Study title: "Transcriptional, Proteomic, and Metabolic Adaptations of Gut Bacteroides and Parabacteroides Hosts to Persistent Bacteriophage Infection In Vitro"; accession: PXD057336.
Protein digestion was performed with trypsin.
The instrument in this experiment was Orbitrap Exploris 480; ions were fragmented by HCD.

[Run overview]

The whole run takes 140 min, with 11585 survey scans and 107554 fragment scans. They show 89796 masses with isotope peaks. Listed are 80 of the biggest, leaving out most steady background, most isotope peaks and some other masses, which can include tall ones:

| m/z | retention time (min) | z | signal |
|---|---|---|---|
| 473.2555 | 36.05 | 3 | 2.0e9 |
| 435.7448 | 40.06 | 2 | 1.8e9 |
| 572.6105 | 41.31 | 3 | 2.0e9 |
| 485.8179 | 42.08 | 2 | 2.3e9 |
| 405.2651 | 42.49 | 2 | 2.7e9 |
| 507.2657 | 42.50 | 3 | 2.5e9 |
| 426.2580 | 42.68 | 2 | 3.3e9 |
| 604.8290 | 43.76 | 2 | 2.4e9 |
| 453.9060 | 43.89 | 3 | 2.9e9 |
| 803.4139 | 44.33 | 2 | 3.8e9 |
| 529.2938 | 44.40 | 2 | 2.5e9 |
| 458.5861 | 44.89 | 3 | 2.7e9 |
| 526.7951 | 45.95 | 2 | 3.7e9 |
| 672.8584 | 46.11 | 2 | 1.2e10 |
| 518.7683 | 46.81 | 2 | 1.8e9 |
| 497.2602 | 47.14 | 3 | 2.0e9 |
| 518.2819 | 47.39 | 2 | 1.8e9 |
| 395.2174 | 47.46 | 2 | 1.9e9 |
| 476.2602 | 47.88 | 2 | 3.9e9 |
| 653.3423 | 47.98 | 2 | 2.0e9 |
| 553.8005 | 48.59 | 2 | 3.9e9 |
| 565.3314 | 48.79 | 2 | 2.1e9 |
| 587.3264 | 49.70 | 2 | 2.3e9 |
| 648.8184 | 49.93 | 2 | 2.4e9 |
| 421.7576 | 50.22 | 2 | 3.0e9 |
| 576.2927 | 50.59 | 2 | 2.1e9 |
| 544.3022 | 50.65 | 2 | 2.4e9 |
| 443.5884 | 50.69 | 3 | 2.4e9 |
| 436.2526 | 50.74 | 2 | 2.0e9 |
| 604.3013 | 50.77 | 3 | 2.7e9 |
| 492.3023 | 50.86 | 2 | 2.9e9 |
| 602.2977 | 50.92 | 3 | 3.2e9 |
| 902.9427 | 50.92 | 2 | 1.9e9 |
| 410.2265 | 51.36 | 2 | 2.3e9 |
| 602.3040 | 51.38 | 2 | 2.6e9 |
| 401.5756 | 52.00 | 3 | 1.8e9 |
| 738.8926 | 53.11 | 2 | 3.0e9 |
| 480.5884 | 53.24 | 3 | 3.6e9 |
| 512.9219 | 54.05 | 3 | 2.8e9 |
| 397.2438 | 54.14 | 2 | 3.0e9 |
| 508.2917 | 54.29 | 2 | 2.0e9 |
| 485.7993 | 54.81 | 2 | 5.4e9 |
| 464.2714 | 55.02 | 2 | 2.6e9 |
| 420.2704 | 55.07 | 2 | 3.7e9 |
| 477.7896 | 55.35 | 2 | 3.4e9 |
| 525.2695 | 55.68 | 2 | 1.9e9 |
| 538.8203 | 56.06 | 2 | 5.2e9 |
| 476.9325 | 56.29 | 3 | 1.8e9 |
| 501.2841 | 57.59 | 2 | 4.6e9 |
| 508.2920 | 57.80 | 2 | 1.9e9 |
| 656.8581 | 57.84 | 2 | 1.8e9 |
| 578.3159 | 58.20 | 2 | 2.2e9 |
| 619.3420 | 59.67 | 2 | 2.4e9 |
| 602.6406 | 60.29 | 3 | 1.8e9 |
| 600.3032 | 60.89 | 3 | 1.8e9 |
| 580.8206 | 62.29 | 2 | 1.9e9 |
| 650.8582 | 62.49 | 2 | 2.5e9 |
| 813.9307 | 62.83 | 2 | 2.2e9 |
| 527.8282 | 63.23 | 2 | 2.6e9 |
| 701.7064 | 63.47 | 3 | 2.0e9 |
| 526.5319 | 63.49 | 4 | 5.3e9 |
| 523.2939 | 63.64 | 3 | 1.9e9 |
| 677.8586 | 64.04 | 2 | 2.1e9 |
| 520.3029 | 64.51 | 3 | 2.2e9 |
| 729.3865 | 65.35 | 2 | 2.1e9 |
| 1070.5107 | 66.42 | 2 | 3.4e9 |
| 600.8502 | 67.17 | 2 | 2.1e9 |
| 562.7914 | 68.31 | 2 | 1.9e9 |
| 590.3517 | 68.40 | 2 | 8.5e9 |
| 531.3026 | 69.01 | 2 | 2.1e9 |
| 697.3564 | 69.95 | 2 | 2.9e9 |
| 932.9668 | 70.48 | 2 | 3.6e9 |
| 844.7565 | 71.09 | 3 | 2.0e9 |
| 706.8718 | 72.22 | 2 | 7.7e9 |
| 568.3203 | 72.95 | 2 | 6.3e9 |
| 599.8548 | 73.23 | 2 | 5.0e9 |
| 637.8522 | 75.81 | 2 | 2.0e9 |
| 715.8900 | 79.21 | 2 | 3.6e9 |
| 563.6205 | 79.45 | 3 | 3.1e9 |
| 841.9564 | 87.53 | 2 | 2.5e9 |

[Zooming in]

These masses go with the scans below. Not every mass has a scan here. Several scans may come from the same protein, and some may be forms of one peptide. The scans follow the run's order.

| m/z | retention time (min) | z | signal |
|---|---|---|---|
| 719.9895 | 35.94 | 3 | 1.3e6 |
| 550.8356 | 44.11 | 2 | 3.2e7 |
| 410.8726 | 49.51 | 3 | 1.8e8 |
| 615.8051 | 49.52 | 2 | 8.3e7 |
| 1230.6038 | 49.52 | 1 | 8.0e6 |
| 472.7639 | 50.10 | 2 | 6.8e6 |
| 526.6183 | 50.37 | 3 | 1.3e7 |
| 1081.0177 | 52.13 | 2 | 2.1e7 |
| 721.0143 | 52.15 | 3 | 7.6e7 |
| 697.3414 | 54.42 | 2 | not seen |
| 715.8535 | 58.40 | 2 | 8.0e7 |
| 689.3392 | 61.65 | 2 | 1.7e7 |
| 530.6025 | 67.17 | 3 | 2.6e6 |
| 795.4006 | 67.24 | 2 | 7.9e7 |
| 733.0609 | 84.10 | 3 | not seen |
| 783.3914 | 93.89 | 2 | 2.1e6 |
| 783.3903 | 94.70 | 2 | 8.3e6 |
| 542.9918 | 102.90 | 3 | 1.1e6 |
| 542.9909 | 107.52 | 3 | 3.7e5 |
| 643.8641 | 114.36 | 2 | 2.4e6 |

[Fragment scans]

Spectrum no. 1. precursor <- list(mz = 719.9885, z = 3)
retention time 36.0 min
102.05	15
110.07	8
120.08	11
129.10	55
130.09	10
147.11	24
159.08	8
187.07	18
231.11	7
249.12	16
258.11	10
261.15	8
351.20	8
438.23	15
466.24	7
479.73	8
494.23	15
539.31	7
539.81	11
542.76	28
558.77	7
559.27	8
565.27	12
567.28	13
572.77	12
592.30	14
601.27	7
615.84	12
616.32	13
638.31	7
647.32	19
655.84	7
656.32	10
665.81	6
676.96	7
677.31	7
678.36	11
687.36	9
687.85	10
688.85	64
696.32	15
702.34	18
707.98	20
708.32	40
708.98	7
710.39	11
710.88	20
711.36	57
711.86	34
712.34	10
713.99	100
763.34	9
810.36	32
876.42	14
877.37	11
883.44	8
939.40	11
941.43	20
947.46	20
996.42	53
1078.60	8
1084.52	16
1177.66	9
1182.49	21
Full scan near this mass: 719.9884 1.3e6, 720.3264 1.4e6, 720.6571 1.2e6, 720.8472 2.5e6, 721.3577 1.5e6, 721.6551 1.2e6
ID: EFKKQEGEGEGENEESGFK
Chance of being right: 99%
Not ruled out: none
Explained peaks:
102.05 → a1
120.08 → Imm-F
129.10 → y1-H2O
130.09 → y1-NH3
147.11 → y1
249.12 → a2
351.20 → y3
438.23 → y4
479.73 → b8-H2O++
567.28 → y5
572.77 → b10-H2O++
601.27 → b11-H2O++
696.32 → y6
713.99 → precursor-H2O+++
810.36 → y7
877.37 → y16++
939.40 → y8
941.43 → y17++
996.42 → y9
1182.49 → y11

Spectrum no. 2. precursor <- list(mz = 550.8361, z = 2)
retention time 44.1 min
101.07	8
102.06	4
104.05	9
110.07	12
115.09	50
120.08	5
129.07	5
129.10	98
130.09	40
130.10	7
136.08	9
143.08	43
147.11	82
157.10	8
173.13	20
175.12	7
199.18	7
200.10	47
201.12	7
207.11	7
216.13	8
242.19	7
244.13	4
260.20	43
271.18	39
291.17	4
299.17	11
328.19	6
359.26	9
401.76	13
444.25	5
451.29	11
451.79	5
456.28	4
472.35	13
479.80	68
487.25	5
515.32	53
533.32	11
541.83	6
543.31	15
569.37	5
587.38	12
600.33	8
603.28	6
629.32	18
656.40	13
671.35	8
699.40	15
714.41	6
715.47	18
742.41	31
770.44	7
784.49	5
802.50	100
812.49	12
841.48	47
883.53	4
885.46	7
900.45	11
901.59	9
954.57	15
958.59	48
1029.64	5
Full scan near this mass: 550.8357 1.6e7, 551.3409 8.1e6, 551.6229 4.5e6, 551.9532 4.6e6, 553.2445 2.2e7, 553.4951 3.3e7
ID: AAGVSKDIVLK
Chance of being right: 99%
Not ruled out: none
Explained peaks:
101.07 → internal AG-CO
115.09 → a2
129.07 → internal AG
129.10 → y1-H2O
130.09 → y1-NH3
143.08 → b2
147.11 → y1
157.10 → internal GV
200.10 → b3
216.13 → internal SK
242.19 → y2-H2O
244.13 → internal KD
260.20 → y2
271.18 → a4
299.17 → b4
328.19 → internal DIV
359.26 → y3
401.76 → y7++
444.25 → internal SKDI
451.29 → y8++
456.28 → internal KDIV
472.35 → y4
479.80 → y9++
515.32 → y10++
541.83 → precursor-H2O++
569.37 → y5-H2O
587.38 → y5
629.32 → b7
714.41 → a8
715.47 → y6
742.41 → b8
784.49 → y7-H2O
802.50 → y7
841.48 → b9
954.57 → b10
958.59 → y9
1029.64 → y10

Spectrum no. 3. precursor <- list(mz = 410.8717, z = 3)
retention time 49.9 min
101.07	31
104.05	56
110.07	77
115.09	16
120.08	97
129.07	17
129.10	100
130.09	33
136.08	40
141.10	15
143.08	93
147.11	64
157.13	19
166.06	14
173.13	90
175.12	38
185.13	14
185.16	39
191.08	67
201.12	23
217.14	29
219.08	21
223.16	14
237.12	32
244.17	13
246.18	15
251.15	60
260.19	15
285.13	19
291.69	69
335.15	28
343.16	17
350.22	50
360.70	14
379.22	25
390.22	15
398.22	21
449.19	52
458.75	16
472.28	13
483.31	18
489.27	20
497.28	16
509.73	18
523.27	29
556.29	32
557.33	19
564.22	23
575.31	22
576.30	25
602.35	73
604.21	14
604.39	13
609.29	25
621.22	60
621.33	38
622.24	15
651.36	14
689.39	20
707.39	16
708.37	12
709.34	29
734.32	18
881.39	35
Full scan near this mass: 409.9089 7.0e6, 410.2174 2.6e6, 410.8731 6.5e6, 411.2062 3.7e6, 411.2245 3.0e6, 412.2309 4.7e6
ID: VLHFIGDNC[Carbamidomethyl]R
Chance of being right: 99%
Not ruled out: none
Explained peaks:
110.07 → Imm-H
120.08 → Imm-F
175.12 → y1
185.16 → a2
335.15 → y2
350.22 → b3
398.22 → internal LHF
449.19 → y3
497.28 → b4
509.73 → y8++
564.22 → y4
604.21 → y5-NH3
734.32 → y6
881.39 → y7

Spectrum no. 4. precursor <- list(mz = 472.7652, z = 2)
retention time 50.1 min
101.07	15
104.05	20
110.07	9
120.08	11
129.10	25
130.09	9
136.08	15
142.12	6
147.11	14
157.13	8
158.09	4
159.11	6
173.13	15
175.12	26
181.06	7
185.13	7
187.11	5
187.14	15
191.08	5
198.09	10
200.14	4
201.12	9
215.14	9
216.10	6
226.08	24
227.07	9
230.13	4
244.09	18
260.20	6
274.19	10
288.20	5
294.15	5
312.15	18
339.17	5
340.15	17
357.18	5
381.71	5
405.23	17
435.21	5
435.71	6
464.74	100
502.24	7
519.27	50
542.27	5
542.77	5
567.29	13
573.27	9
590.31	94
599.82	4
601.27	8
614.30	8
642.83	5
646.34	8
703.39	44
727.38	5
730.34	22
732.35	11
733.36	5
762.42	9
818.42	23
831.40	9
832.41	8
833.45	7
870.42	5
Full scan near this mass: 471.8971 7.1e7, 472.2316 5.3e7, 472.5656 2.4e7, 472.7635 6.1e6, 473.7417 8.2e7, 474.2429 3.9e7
ID: KMPGAEAIK
Chance of being right: 55%
Not ruled out: none
Explained peaks:
104.05 → Imm-M
129.10 → y1-H2O
130.09 → y1-NH3
147.11 → y1
260.20 → y2
614.30 → b6
Probably co-isolated: QDIANMVR, charge 2, m/z 473.74; its peaks: y1 175.12, b2 244.09, y2 274.19, b3 357.18, y3 405.23, y4 519.27, y5 590.31, y6 703.39, y7 818.42

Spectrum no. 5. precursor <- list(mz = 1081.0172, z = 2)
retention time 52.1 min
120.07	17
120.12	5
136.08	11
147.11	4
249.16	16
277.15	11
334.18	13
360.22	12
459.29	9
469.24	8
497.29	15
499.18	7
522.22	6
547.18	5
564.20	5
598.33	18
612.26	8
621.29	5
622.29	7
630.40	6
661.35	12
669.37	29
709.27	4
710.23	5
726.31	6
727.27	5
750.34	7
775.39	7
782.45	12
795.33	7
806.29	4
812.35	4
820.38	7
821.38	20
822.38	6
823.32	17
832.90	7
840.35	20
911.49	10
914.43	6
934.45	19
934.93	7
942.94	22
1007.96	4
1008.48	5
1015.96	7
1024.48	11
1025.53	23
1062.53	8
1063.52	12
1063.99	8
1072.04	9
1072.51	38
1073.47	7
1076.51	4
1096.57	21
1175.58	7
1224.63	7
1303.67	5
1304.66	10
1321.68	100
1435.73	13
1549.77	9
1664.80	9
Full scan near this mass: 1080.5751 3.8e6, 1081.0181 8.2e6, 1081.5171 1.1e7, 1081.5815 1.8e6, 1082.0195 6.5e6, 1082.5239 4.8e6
ID: IYGYDNNPQANEIATHNVK
Chance of being right: 99%
Not ruled out: none
Explained peaks:
136.08 → Imm-Y
147.11 → y1
249.16 → a2
277.15 → b2
334.18 → b3
360.22 → y3
497.29 → y4
499.18 → internal YGYD
598.33 → y5
612.26 → b5
661.35 → y12++
669.37 → y6
726.31 → b6
775.39 → y14++
782.45 → y7
812.35 → a7
823.32 → b7-NH3
832.90 → y15++
840.35 → b7
911.49 → y8
914.43 → y16++
942.94 → y17++
1007.96 → b18++
1015.96 → y18-NH3++
1024.48 → y18++
1025.53 → y9
1072.51 → precursor-NH3++
1096.57 → y10
1224.63 → y11
1303.67 → y12-H2O
1304.66 → y12-NH3
1321.68 → y12
1435.73 → y13
1549.77 → y14
1664.80 → y15

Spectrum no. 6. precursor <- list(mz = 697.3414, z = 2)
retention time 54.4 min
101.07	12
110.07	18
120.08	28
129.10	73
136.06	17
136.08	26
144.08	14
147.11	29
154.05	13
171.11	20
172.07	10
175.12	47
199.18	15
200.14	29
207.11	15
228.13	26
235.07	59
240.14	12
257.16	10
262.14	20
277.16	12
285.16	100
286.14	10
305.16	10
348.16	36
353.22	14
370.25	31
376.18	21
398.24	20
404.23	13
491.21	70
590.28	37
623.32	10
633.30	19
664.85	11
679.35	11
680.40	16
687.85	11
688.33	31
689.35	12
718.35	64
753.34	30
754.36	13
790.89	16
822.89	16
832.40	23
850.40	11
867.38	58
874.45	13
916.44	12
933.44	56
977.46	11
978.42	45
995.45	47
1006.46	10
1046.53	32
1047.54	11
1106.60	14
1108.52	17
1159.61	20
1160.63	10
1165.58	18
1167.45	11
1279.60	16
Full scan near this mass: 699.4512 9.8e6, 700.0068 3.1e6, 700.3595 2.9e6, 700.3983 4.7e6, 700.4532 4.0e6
ID: SM[Oxidation]IITNPPYGER
Chance of being right: 99%
Not ruled out: none
Explained peaks:
136.08 → Imm-Y
175.12 → y1
235.07 → b2
348.16 → b3
688.33 → precursor-H2O++
718.35 → y6
832.40 → y7
933.44 → y8
1046.53 → y9
1159.61 → y10

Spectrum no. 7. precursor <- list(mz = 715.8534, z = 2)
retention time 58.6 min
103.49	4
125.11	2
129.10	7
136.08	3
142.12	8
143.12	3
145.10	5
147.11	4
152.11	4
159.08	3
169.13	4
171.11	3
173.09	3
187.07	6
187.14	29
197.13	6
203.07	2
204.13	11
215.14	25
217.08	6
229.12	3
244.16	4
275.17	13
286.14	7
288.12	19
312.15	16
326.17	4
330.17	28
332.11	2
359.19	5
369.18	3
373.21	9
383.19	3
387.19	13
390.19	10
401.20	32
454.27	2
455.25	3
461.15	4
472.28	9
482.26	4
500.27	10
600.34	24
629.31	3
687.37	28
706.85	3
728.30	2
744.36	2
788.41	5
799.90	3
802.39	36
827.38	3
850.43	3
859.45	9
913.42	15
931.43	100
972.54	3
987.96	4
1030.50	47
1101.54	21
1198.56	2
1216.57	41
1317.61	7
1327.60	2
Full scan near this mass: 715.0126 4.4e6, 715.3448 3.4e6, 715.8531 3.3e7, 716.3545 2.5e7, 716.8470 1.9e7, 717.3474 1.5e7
ID: LTDAVEDSPLDAGK
Chance of being right: 99%
Not ruled out: none
Explained peaks:
129.10 → y1-H2O
143.12 → internal AV-CO
147.11 → y1
159.08 → internal DA-CO
171.11 → internal AV
187.07 → internal DA
187.14 → a2
197.13 → b2-H2O
204.13 → y2
215.14 → b2
217.08 → internal TD
229.12 → internal VE
275.17 → y3
286.14 → internal DAV
288.12 → internal TDA
312.15 → b3-H2O
326.17 → internal PLD
330.17 → b3
373.21 → a4
383.19 → b4-H2O
387.19 → internal TDAV
390.19 → y4
401.20 → b4
472.28 → a5
482.26 → b5-H2O
500.27 → b5
600.34 → y6
629.31 → b6
687.37 → y7
706.85 → precursor-H2O++
802.39 → y8
913.42 → y9-H2O
931.43 → y9
1030.50 → y10
1101.54 → y11
1198.56 → y12-H2O
1216.57 → y12
1317.61 → y13
Probably co-isolated: SDEEIASLAASDPK, charge 2, m/z 716.84; its peaks: b2 203.07, y2 244.16, b3 332.11, y3 359.19, b4 461.15, y8 788.41, y9 859.45, y10 972.54

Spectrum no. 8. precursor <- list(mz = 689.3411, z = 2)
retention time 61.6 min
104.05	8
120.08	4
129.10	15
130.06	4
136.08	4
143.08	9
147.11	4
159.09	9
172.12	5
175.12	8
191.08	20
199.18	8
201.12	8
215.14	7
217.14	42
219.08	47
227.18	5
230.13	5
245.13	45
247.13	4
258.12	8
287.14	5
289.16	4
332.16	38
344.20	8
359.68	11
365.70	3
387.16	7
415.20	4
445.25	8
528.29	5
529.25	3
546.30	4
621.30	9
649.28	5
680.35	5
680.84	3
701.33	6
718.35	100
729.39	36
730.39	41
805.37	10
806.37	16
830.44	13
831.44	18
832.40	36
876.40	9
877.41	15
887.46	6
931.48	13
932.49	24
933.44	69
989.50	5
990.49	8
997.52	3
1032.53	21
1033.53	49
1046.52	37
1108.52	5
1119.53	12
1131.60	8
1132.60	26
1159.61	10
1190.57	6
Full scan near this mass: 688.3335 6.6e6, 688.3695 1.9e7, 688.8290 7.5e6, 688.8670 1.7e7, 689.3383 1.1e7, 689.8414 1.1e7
Against scan 6, the neutral mass is about 16.00 Da lighter. The peaks in common include scan 6's y1, y6, y7, y8, y9 and y10. Moved by the same mass: that scan's b2 to 219.08, b3 to 332.16.
ID: SMIITNPPYGER
Chance of being right: 99%
Not ruled out: none
Explained peaks:
104.05 → Imm-M
136.08 → Imm-Y
175.12 → y1
191.08 → a2
199.18 → internal II-CO
215.14 → internal IT
219.08 → b2
227.18 → internal II
332.16 → b3
359.68 → y6++
415.20 → internal PPYG
445.25 → b4
528.29 → b5-H2O
546.30 → b5
621.30 → y5
701.33 → y6-NH3
718.35 → y6
832.40 → y7
933.44 → y8
1046.52 → y9
1159.61 → y10
Probably co-isolated: MLVTTTPTIEGGR, charge 2, m/z 688.37; its peaks: b2 245.13, y3 289.16, b3 344.20, y7 729.39, y8 830.44, y9 931.48, y10 1032.53, y11 1131.60

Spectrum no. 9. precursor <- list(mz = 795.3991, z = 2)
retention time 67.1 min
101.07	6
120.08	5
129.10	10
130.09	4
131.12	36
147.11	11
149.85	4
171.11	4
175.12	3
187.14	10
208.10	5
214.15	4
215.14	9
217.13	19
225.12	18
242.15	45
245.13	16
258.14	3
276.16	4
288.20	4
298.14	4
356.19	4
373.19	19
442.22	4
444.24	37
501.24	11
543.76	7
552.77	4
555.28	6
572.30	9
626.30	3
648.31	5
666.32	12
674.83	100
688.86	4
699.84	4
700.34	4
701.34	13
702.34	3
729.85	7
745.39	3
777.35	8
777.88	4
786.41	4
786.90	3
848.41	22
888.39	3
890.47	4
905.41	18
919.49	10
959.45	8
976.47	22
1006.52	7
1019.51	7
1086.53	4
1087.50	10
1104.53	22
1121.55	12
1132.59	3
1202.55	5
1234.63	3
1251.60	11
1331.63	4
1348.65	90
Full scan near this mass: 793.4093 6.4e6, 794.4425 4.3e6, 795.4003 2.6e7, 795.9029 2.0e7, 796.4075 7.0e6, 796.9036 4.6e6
ID: LQPFQQFEQPAEK
Chance of being right: 99%
Not ruled out: none
Explained peaks:
101.07 → Imm-Q
120.08 → Imm-F
129.10 → y1-H2O
130.09 → y1-NH3
147.11 → y1
214.15 → a2
217.13 → internal PF-CO
225.12 → b2-NH3
242.15 → b2
245.13 → internal PF
258.14 → y2-H2O
276.16 → y2
298.14 → internal PAE
373.19 → internal QPF
444.24 → y4
501.24 → internal QPFQ
543.76 → y9-H2O++
552.77 → y9++
555.28 → y5-NH3
572.30 → y5
626.30 → y10++
648.31 → internal PFQQF
666.32 → y11-NH3++
674.83 → y11++
701.34 → y6
729.85 → y12-H2O++
777.35 → internal PFQQFE
848.41 → y7
959.45 → y8-NH3
976.47 → y8
1087.50 → y9-NH3
1104.53 → y9
1251.60 → y10
1331.63 → y11-NH3
1348.65 → y11
Probably co-isolated: LGANIDSPGVNIYEK, charge 2, m/z 795.41; its peaks: b2 171.11, b4 356.19, y8 919.49, y9 1006.52, y10 1121.55, y11 1234.63

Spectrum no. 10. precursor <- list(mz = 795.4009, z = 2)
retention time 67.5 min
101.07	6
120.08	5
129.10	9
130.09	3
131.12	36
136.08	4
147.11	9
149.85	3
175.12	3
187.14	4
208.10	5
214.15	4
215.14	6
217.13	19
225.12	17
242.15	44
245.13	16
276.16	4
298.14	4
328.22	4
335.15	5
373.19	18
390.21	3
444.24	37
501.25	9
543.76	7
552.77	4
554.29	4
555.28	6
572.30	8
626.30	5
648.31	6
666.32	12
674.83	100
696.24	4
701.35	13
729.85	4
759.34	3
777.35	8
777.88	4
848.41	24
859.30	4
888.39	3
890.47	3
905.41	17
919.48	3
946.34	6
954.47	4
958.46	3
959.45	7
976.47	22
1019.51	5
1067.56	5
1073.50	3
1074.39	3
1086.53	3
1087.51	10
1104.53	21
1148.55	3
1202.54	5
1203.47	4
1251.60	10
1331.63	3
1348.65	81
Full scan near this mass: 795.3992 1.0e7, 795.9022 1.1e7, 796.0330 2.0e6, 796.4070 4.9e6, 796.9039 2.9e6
The same precursor as scan 9 and at about the same time. Shared peaks include that scan's y7, y8, y9, y9++, y10, y10++, y11 and y11++.
ID: LQPFQQFEQPAEK
Chance of being right: 99%
Not ruled out: none
Explained peaks:
101.07 → Imm-Q
120.08 → Imm-F
129.10 → y1-H2O
130.09 → y1-NH3
147.11 → y1
214.15 → a2
217.13 → internal PF-CO
225.12 → b2-NH3
242.15 → b2
245.13 → internal PF
276.16 → y2
298.14 → internal PAE
373.19 → internal QPF
444.24 → y4
501.25 → internal QPFQ
543.76 → y9-H2O++
552.77 → y9++
554.29 → y5-H2O
555.28 → y5-NH3
572.30 → y5
626.30 → y10++
648.31 → internal PFQQF
666.32 → y11-NH3++
674.83 → y11++
701.35 → y6
729.85 → y12-H2O++
777.35 → internal PFQQFE
848.41 → y7
958.46 → y8-H2O
959.45 → y8-NH3
976.47 → y8
1087.51 → y9-NH3
1104.53 → y9
1251.60 → y10
1331.63 → y11-NH3
1348.65 → y11

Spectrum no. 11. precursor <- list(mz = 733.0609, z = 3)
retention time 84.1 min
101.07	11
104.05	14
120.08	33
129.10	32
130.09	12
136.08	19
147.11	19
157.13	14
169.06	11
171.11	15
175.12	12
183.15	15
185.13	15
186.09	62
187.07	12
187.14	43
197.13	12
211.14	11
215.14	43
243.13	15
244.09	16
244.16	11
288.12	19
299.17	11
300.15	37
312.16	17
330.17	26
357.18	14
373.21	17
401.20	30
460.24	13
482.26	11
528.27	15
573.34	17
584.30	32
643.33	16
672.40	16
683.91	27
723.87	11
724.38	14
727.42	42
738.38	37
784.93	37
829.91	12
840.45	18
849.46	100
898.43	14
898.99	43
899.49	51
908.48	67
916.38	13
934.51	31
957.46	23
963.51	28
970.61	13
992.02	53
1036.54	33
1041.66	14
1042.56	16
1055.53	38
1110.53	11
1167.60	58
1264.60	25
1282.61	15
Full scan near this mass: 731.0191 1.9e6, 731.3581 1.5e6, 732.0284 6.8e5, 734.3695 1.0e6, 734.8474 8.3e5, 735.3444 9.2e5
Compared with scan 7, the neutral mass is about 766.47 Da heavier. Shared peaks include that scan's b2, b3 and b4. Shifted by that mass: scan 7's y2 to 970.61 (y9 here).
ID: LTDAVEDSPLDAGKLVLSPTR
Chance of being right: 99%
Not ruled out: none
Explained peaks:
171.11 → internal AV
175.12 → y1
183.15 → internal PL-CO
187.07 → internal DA
187.14 → a2
197.13 → b2-H2O
211.14 → internal PL
215.14 → b2
244.09 → internal DAG
288.12 → internal TDA
300.15 → internal AVE
312.16 → b3-H2O
330.17 → b3
357.18 → internal LDAG
373.21 → y3
401.20 → b4
460.24 → y4
482.26 → b5-H2O
573.34 → y5
672.40 → y6
683.91 → y13++
727.42 → y14++
784.93 → y15++
840.45 → y16-H2O++
849.46 → y16++
898.99 → y17++
899.49 → y17++ isotope
934.51 → y18++
970.61 → y9
992.02 → y19++
1042.56 → y20++

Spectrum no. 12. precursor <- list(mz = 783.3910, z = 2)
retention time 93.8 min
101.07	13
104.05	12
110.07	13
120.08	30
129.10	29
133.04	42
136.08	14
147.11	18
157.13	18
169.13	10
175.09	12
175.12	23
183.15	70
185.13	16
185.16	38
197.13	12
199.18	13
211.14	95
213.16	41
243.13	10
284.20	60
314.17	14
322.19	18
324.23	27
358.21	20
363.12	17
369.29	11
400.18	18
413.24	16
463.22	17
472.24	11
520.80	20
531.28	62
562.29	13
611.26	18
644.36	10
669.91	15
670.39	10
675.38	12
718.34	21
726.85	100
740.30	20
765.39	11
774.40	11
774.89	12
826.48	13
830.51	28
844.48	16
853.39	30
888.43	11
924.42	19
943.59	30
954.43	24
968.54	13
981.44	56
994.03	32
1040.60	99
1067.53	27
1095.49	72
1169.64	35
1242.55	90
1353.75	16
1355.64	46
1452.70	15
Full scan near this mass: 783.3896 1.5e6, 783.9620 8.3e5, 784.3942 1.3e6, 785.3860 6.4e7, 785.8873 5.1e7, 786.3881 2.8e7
ID: IPLFNGALEC[Carbamidomethyl]EFR
Chance of being right: 99%
Not ruled out: none
Explained peaks:
120.08 → Imm-F
133.04 → Imm-C(cam)
157.13 → internal AL-CO
175.12 → y1
183.15 → a2
185.13 → internal AL
211.14 → b2
243.13 → internal LE
314.17 → internal ALE
322.19 → y2
324.23 → b3
358.21 → internal PLF
611.26 → y4
718.34 → y12-NH3++
726.85 → y12++
740.30 → y5
826.48 → b8
853.39 → y6
924.42 → y7
981.44 → y8
1095.49 → y9
1242.55 → y10
1355.64 → y11
1452.70 → y12
Probably co-isolated: LVAIEPVSLIPSAEK, charge 2, m/z 783.46; its peaks: y1 147.11, b2 213.16, b3 284.20, y5 531.28, y6 644.36, y8 844.48, y10 1040.60, y11 1169.64, y13 1353.75

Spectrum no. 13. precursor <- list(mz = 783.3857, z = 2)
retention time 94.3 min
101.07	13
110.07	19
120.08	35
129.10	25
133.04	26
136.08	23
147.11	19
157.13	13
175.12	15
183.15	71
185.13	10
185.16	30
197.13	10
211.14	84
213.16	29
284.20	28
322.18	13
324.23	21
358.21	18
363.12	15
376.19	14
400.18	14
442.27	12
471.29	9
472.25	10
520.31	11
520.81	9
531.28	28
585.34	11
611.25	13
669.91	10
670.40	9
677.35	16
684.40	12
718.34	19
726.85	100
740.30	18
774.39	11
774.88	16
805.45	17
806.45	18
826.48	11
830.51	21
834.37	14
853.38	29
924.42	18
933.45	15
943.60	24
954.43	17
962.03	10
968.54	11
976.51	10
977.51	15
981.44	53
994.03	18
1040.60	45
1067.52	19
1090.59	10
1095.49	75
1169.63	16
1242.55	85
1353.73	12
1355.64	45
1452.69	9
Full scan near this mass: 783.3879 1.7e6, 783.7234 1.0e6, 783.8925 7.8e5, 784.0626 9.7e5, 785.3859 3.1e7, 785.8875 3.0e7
Same precursor as scan 12 and at about the same time. Recurring here: scan 12's y6, y7, y8, y9, y10, y11, y12 and y12++.
ID: IPLFNGALEC[Carbamidomethyl]EFR
Chance of being right: 90%
Not ruled out: none
Explained peaks:
120.08 → Imm-F
133.04 → Imm-C(cam)
157.13 → internal AL-CO
175.12 → y1
183.15 → a2
185.13 → internal AL
211.14 → b2
322.18 → y2
324.23 → b3
358.21 → internal PLF
471.29 → b4
472.25 → internal PLFN
585.34 → b5
611.25 → y4
718.34 → y12-NH3++
726.85 → y12++
740.30 → y5
774.39 → precursor-H2O++
774.88 → precursor-NH3++
826.48 → b8
853.38 → y6
924.42 → y7
981.44 → y8
1095.49 → y9
1242.55 → y10
1355.64 → y11
1452.69 → y12

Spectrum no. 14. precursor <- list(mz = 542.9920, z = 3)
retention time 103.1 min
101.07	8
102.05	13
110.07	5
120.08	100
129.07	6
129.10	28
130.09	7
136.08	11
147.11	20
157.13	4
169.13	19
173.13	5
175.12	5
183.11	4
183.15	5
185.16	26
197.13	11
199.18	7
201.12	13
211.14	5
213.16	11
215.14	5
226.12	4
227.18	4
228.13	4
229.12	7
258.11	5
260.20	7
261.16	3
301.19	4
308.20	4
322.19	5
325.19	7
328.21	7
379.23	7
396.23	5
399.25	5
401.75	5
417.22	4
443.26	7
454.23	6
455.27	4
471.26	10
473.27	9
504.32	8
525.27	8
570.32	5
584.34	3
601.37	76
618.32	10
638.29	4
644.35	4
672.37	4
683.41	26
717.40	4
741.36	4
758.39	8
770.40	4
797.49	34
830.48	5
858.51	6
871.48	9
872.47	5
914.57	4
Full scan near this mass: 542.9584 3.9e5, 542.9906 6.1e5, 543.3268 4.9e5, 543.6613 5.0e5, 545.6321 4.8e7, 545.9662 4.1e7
ID: VIKDNLFPVPPLFK
Chance of being right: 98%
Not ruled out: none
Explained peaks:
120.08 → Imm-F
129.10 → y1-H2O
130.09 → y1-NH3
147.11 → y1
169.13 → internal PV-CO
183.15 → internal PL-CO
185.16 → a2
197.13 → internal PV
211.14 → internal PL
213.16 → b2
228.13 → internal NL
261.16 → internal LF
301.19 → y5++
308.20 → internal PPL
399.25 → y7++
455.27 → b8-H2O++
471.26 → internal IKDN
504.32 → y4
570.32 → b5
584.34 → y5-NH3
601.37 → y5
683.41 → b6
797.49 → y7
830.48 → b7

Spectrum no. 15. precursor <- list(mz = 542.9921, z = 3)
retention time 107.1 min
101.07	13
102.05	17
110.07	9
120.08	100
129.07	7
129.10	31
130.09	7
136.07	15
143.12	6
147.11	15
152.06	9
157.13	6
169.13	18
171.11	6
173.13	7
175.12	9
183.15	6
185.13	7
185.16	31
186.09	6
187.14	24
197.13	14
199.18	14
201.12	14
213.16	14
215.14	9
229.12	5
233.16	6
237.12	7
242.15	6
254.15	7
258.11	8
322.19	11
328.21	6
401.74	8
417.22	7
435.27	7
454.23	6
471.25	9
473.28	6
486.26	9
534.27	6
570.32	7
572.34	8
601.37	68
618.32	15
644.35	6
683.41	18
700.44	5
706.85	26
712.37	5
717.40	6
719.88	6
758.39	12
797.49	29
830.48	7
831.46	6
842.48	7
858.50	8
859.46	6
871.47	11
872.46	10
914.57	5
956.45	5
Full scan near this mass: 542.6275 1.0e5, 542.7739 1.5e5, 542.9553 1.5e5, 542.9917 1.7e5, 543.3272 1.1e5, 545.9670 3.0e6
Same precursor as scan 14, but 4 min later. The peaks in common include scan 14's b2, b5, b6, b7, y1, y5 and y7.
ID: VIKDNLFPVPPLFK
Chance of being right: 99%
Not ruled out: none
Explained peaks:
120.08 → Imm-F
129.10 → y1-H2O
130.09 → y1-NH3
147.11 → y1
185.16 → a2
213.16 → b2
471.25 → internal IKDN
570.32 → b5
601.37 → y5
683.41 → b6
700.44 → y6
797.49 → y7
830.48 → b7

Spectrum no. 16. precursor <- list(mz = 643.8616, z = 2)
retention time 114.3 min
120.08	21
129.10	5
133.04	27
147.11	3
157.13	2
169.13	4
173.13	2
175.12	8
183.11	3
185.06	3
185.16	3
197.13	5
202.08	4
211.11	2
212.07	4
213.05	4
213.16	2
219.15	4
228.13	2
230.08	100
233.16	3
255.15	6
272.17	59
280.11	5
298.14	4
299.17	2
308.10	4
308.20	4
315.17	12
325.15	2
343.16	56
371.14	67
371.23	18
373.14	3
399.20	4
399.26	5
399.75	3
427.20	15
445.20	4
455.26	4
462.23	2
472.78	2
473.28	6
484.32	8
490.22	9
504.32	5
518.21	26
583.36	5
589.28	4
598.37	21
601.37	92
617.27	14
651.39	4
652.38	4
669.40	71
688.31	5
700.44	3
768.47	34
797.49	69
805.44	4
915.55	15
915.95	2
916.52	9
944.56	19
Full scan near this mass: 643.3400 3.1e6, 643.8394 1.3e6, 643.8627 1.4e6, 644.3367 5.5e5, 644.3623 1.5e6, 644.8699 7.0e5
Relative to scan 14, the neutral mass is about 340.25 Da lighter. Recurring here: scan 14's y1, y4, y5 and y7. Shifted by that mass: scan 14's b5 to 230.08 (b2 here), b6 to 343.16 (b3 here).
ID: DNLFPVPPLFK
Chance of being right: 99%
Not ruled out: none
Explained peaks:
120.08 → Imm-F
129.10 → y1-H2O
147.11 → y1
169.13 → internal PV-CO
197.13 → internal PV
202.08 → a2
212.07 → b2-H2O
213.05 → b2-NH3
228.13 → internal NL
230.08 → b2
308.20 → internal PPL
315.17 → a3
325.15 → b3-H2O
343.16 → b3
455.26 → internal PPLF
472.78 → y8++
504.32 → y4
601.37 → y5
651.39 → internal PVPPLF
700.44 → y6
797.49 → y7
944.56 → y8

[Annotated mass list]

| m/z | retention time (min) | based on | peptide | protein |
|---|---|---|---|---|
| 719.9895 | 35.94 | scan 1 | EFKKQEGEGEGENEESGFK | RNA methyltransferase (A0A412P755) |
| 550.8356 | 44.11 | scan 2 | AAGVSKDIVLK | RNA methyltransferase (A0A412P755) |
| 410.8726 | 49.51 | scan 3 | VLHFIGDNC[Carbamidomethyl]R | Phosphoribosylformylglycinamidine cyclo-ligase (A0A414LB32) |
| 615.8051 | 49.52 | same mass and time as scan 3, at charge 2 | VLHFIGDNC[Carbamidomethyl]R | Phosphoribosylformylglycinamidine cyclo-ligase (A0A414LB32) |
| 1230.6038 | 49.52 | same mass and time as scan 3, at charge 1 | VLHFIGDNC[Carbamidomethyl]R | Phosphoribosylformylglycinamidine cyclo-ligase (A0A414LB32) |
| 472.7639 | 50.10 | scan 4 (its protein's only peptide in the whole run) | KMPGAEAIK (uncertain) | DUF6443 domain-containing protein (A0A6N2TTY8), if the peptide is right (rests on one peptide) |
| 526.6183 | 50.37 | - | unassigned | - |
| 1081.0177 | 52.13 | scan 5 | IYGYDNNPQANEIATHNVK | RNA methyltransferase (A0A412P755) |
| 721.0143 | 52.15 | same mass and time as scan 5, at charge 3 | IYGYDNNPQANEIATHNVK | RNA methyltransferase (A0A412P755) |
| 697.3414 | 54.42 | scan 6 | SM[Oxidation]IITNPPYGER | RNA methyltransferase (A0A412P755) |
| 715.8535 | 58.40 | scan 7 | LTDAVEDSPLDAGK | Phosphoribosylformylglycinamidine cyclo-ligase (A0A414LB32) |
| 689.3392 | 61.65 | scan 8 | SMIITNPPYGER | RNA methyltransferase (A0A412P755) |
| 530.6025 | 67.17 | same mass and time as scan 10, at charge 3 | LQPFQQFEQPAEK | RNA methyltransferase (A0A412P755) |
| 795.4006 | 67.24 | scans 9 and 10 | LQPFQQFEQPAEK | RNA methyltransferase (A0A412P755) |
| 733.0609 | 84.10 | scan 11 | LTDAVEDSPLDAGKLVLSPTR | Phosphoribosylformylglycinamidine cyclo-ligase (A0A414LB32) |
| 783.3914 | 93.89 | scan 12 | IPLFNGALEC[Carbamidomethyl]EFR | RNA methyltransferase (A0A412P755) |
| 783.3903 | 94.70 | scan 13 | IPLFNGALEC[Carbamidomethyl]EFR | RNA methyltransferase (A0A412P755) |
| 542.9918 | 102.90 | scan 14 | VIKDNLFPVPPLFK | Phosphoribosylformylglycinamidine cyclo-ligase (A0A414LB32) |
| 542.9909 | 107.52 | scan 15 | VIKDNLFPVPPLFK | Phosphoribosylformylglycinamidine cyclo-ligase (A0A414LB32) |
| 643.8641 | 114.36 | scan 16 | DNLFPVPPLFK | Phosphoribosylformylglycinamidine cyclo-ligase (A0A414LB32) |

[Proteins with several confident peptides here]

- Scans 1, 2, 5, 6, 8, 9, 10, 12 and 13: 6 peptides of RNA methyltransferase (DWX27_14800, A0A412P755, Bacteroides intestinalis). These scans cover residues 256-310, 357-369 and 380-398 of its 499 residues.
- Scans 3, 7, 11, 14, 15 and 16: 5 peptides of Phosphoribosylformylglycinamidine cyclo-ligase (DW712_10475, A0A414LB32, Bacteroides intestinalis). These scans cover residues 244-264 and 295-318 of its 389 residues.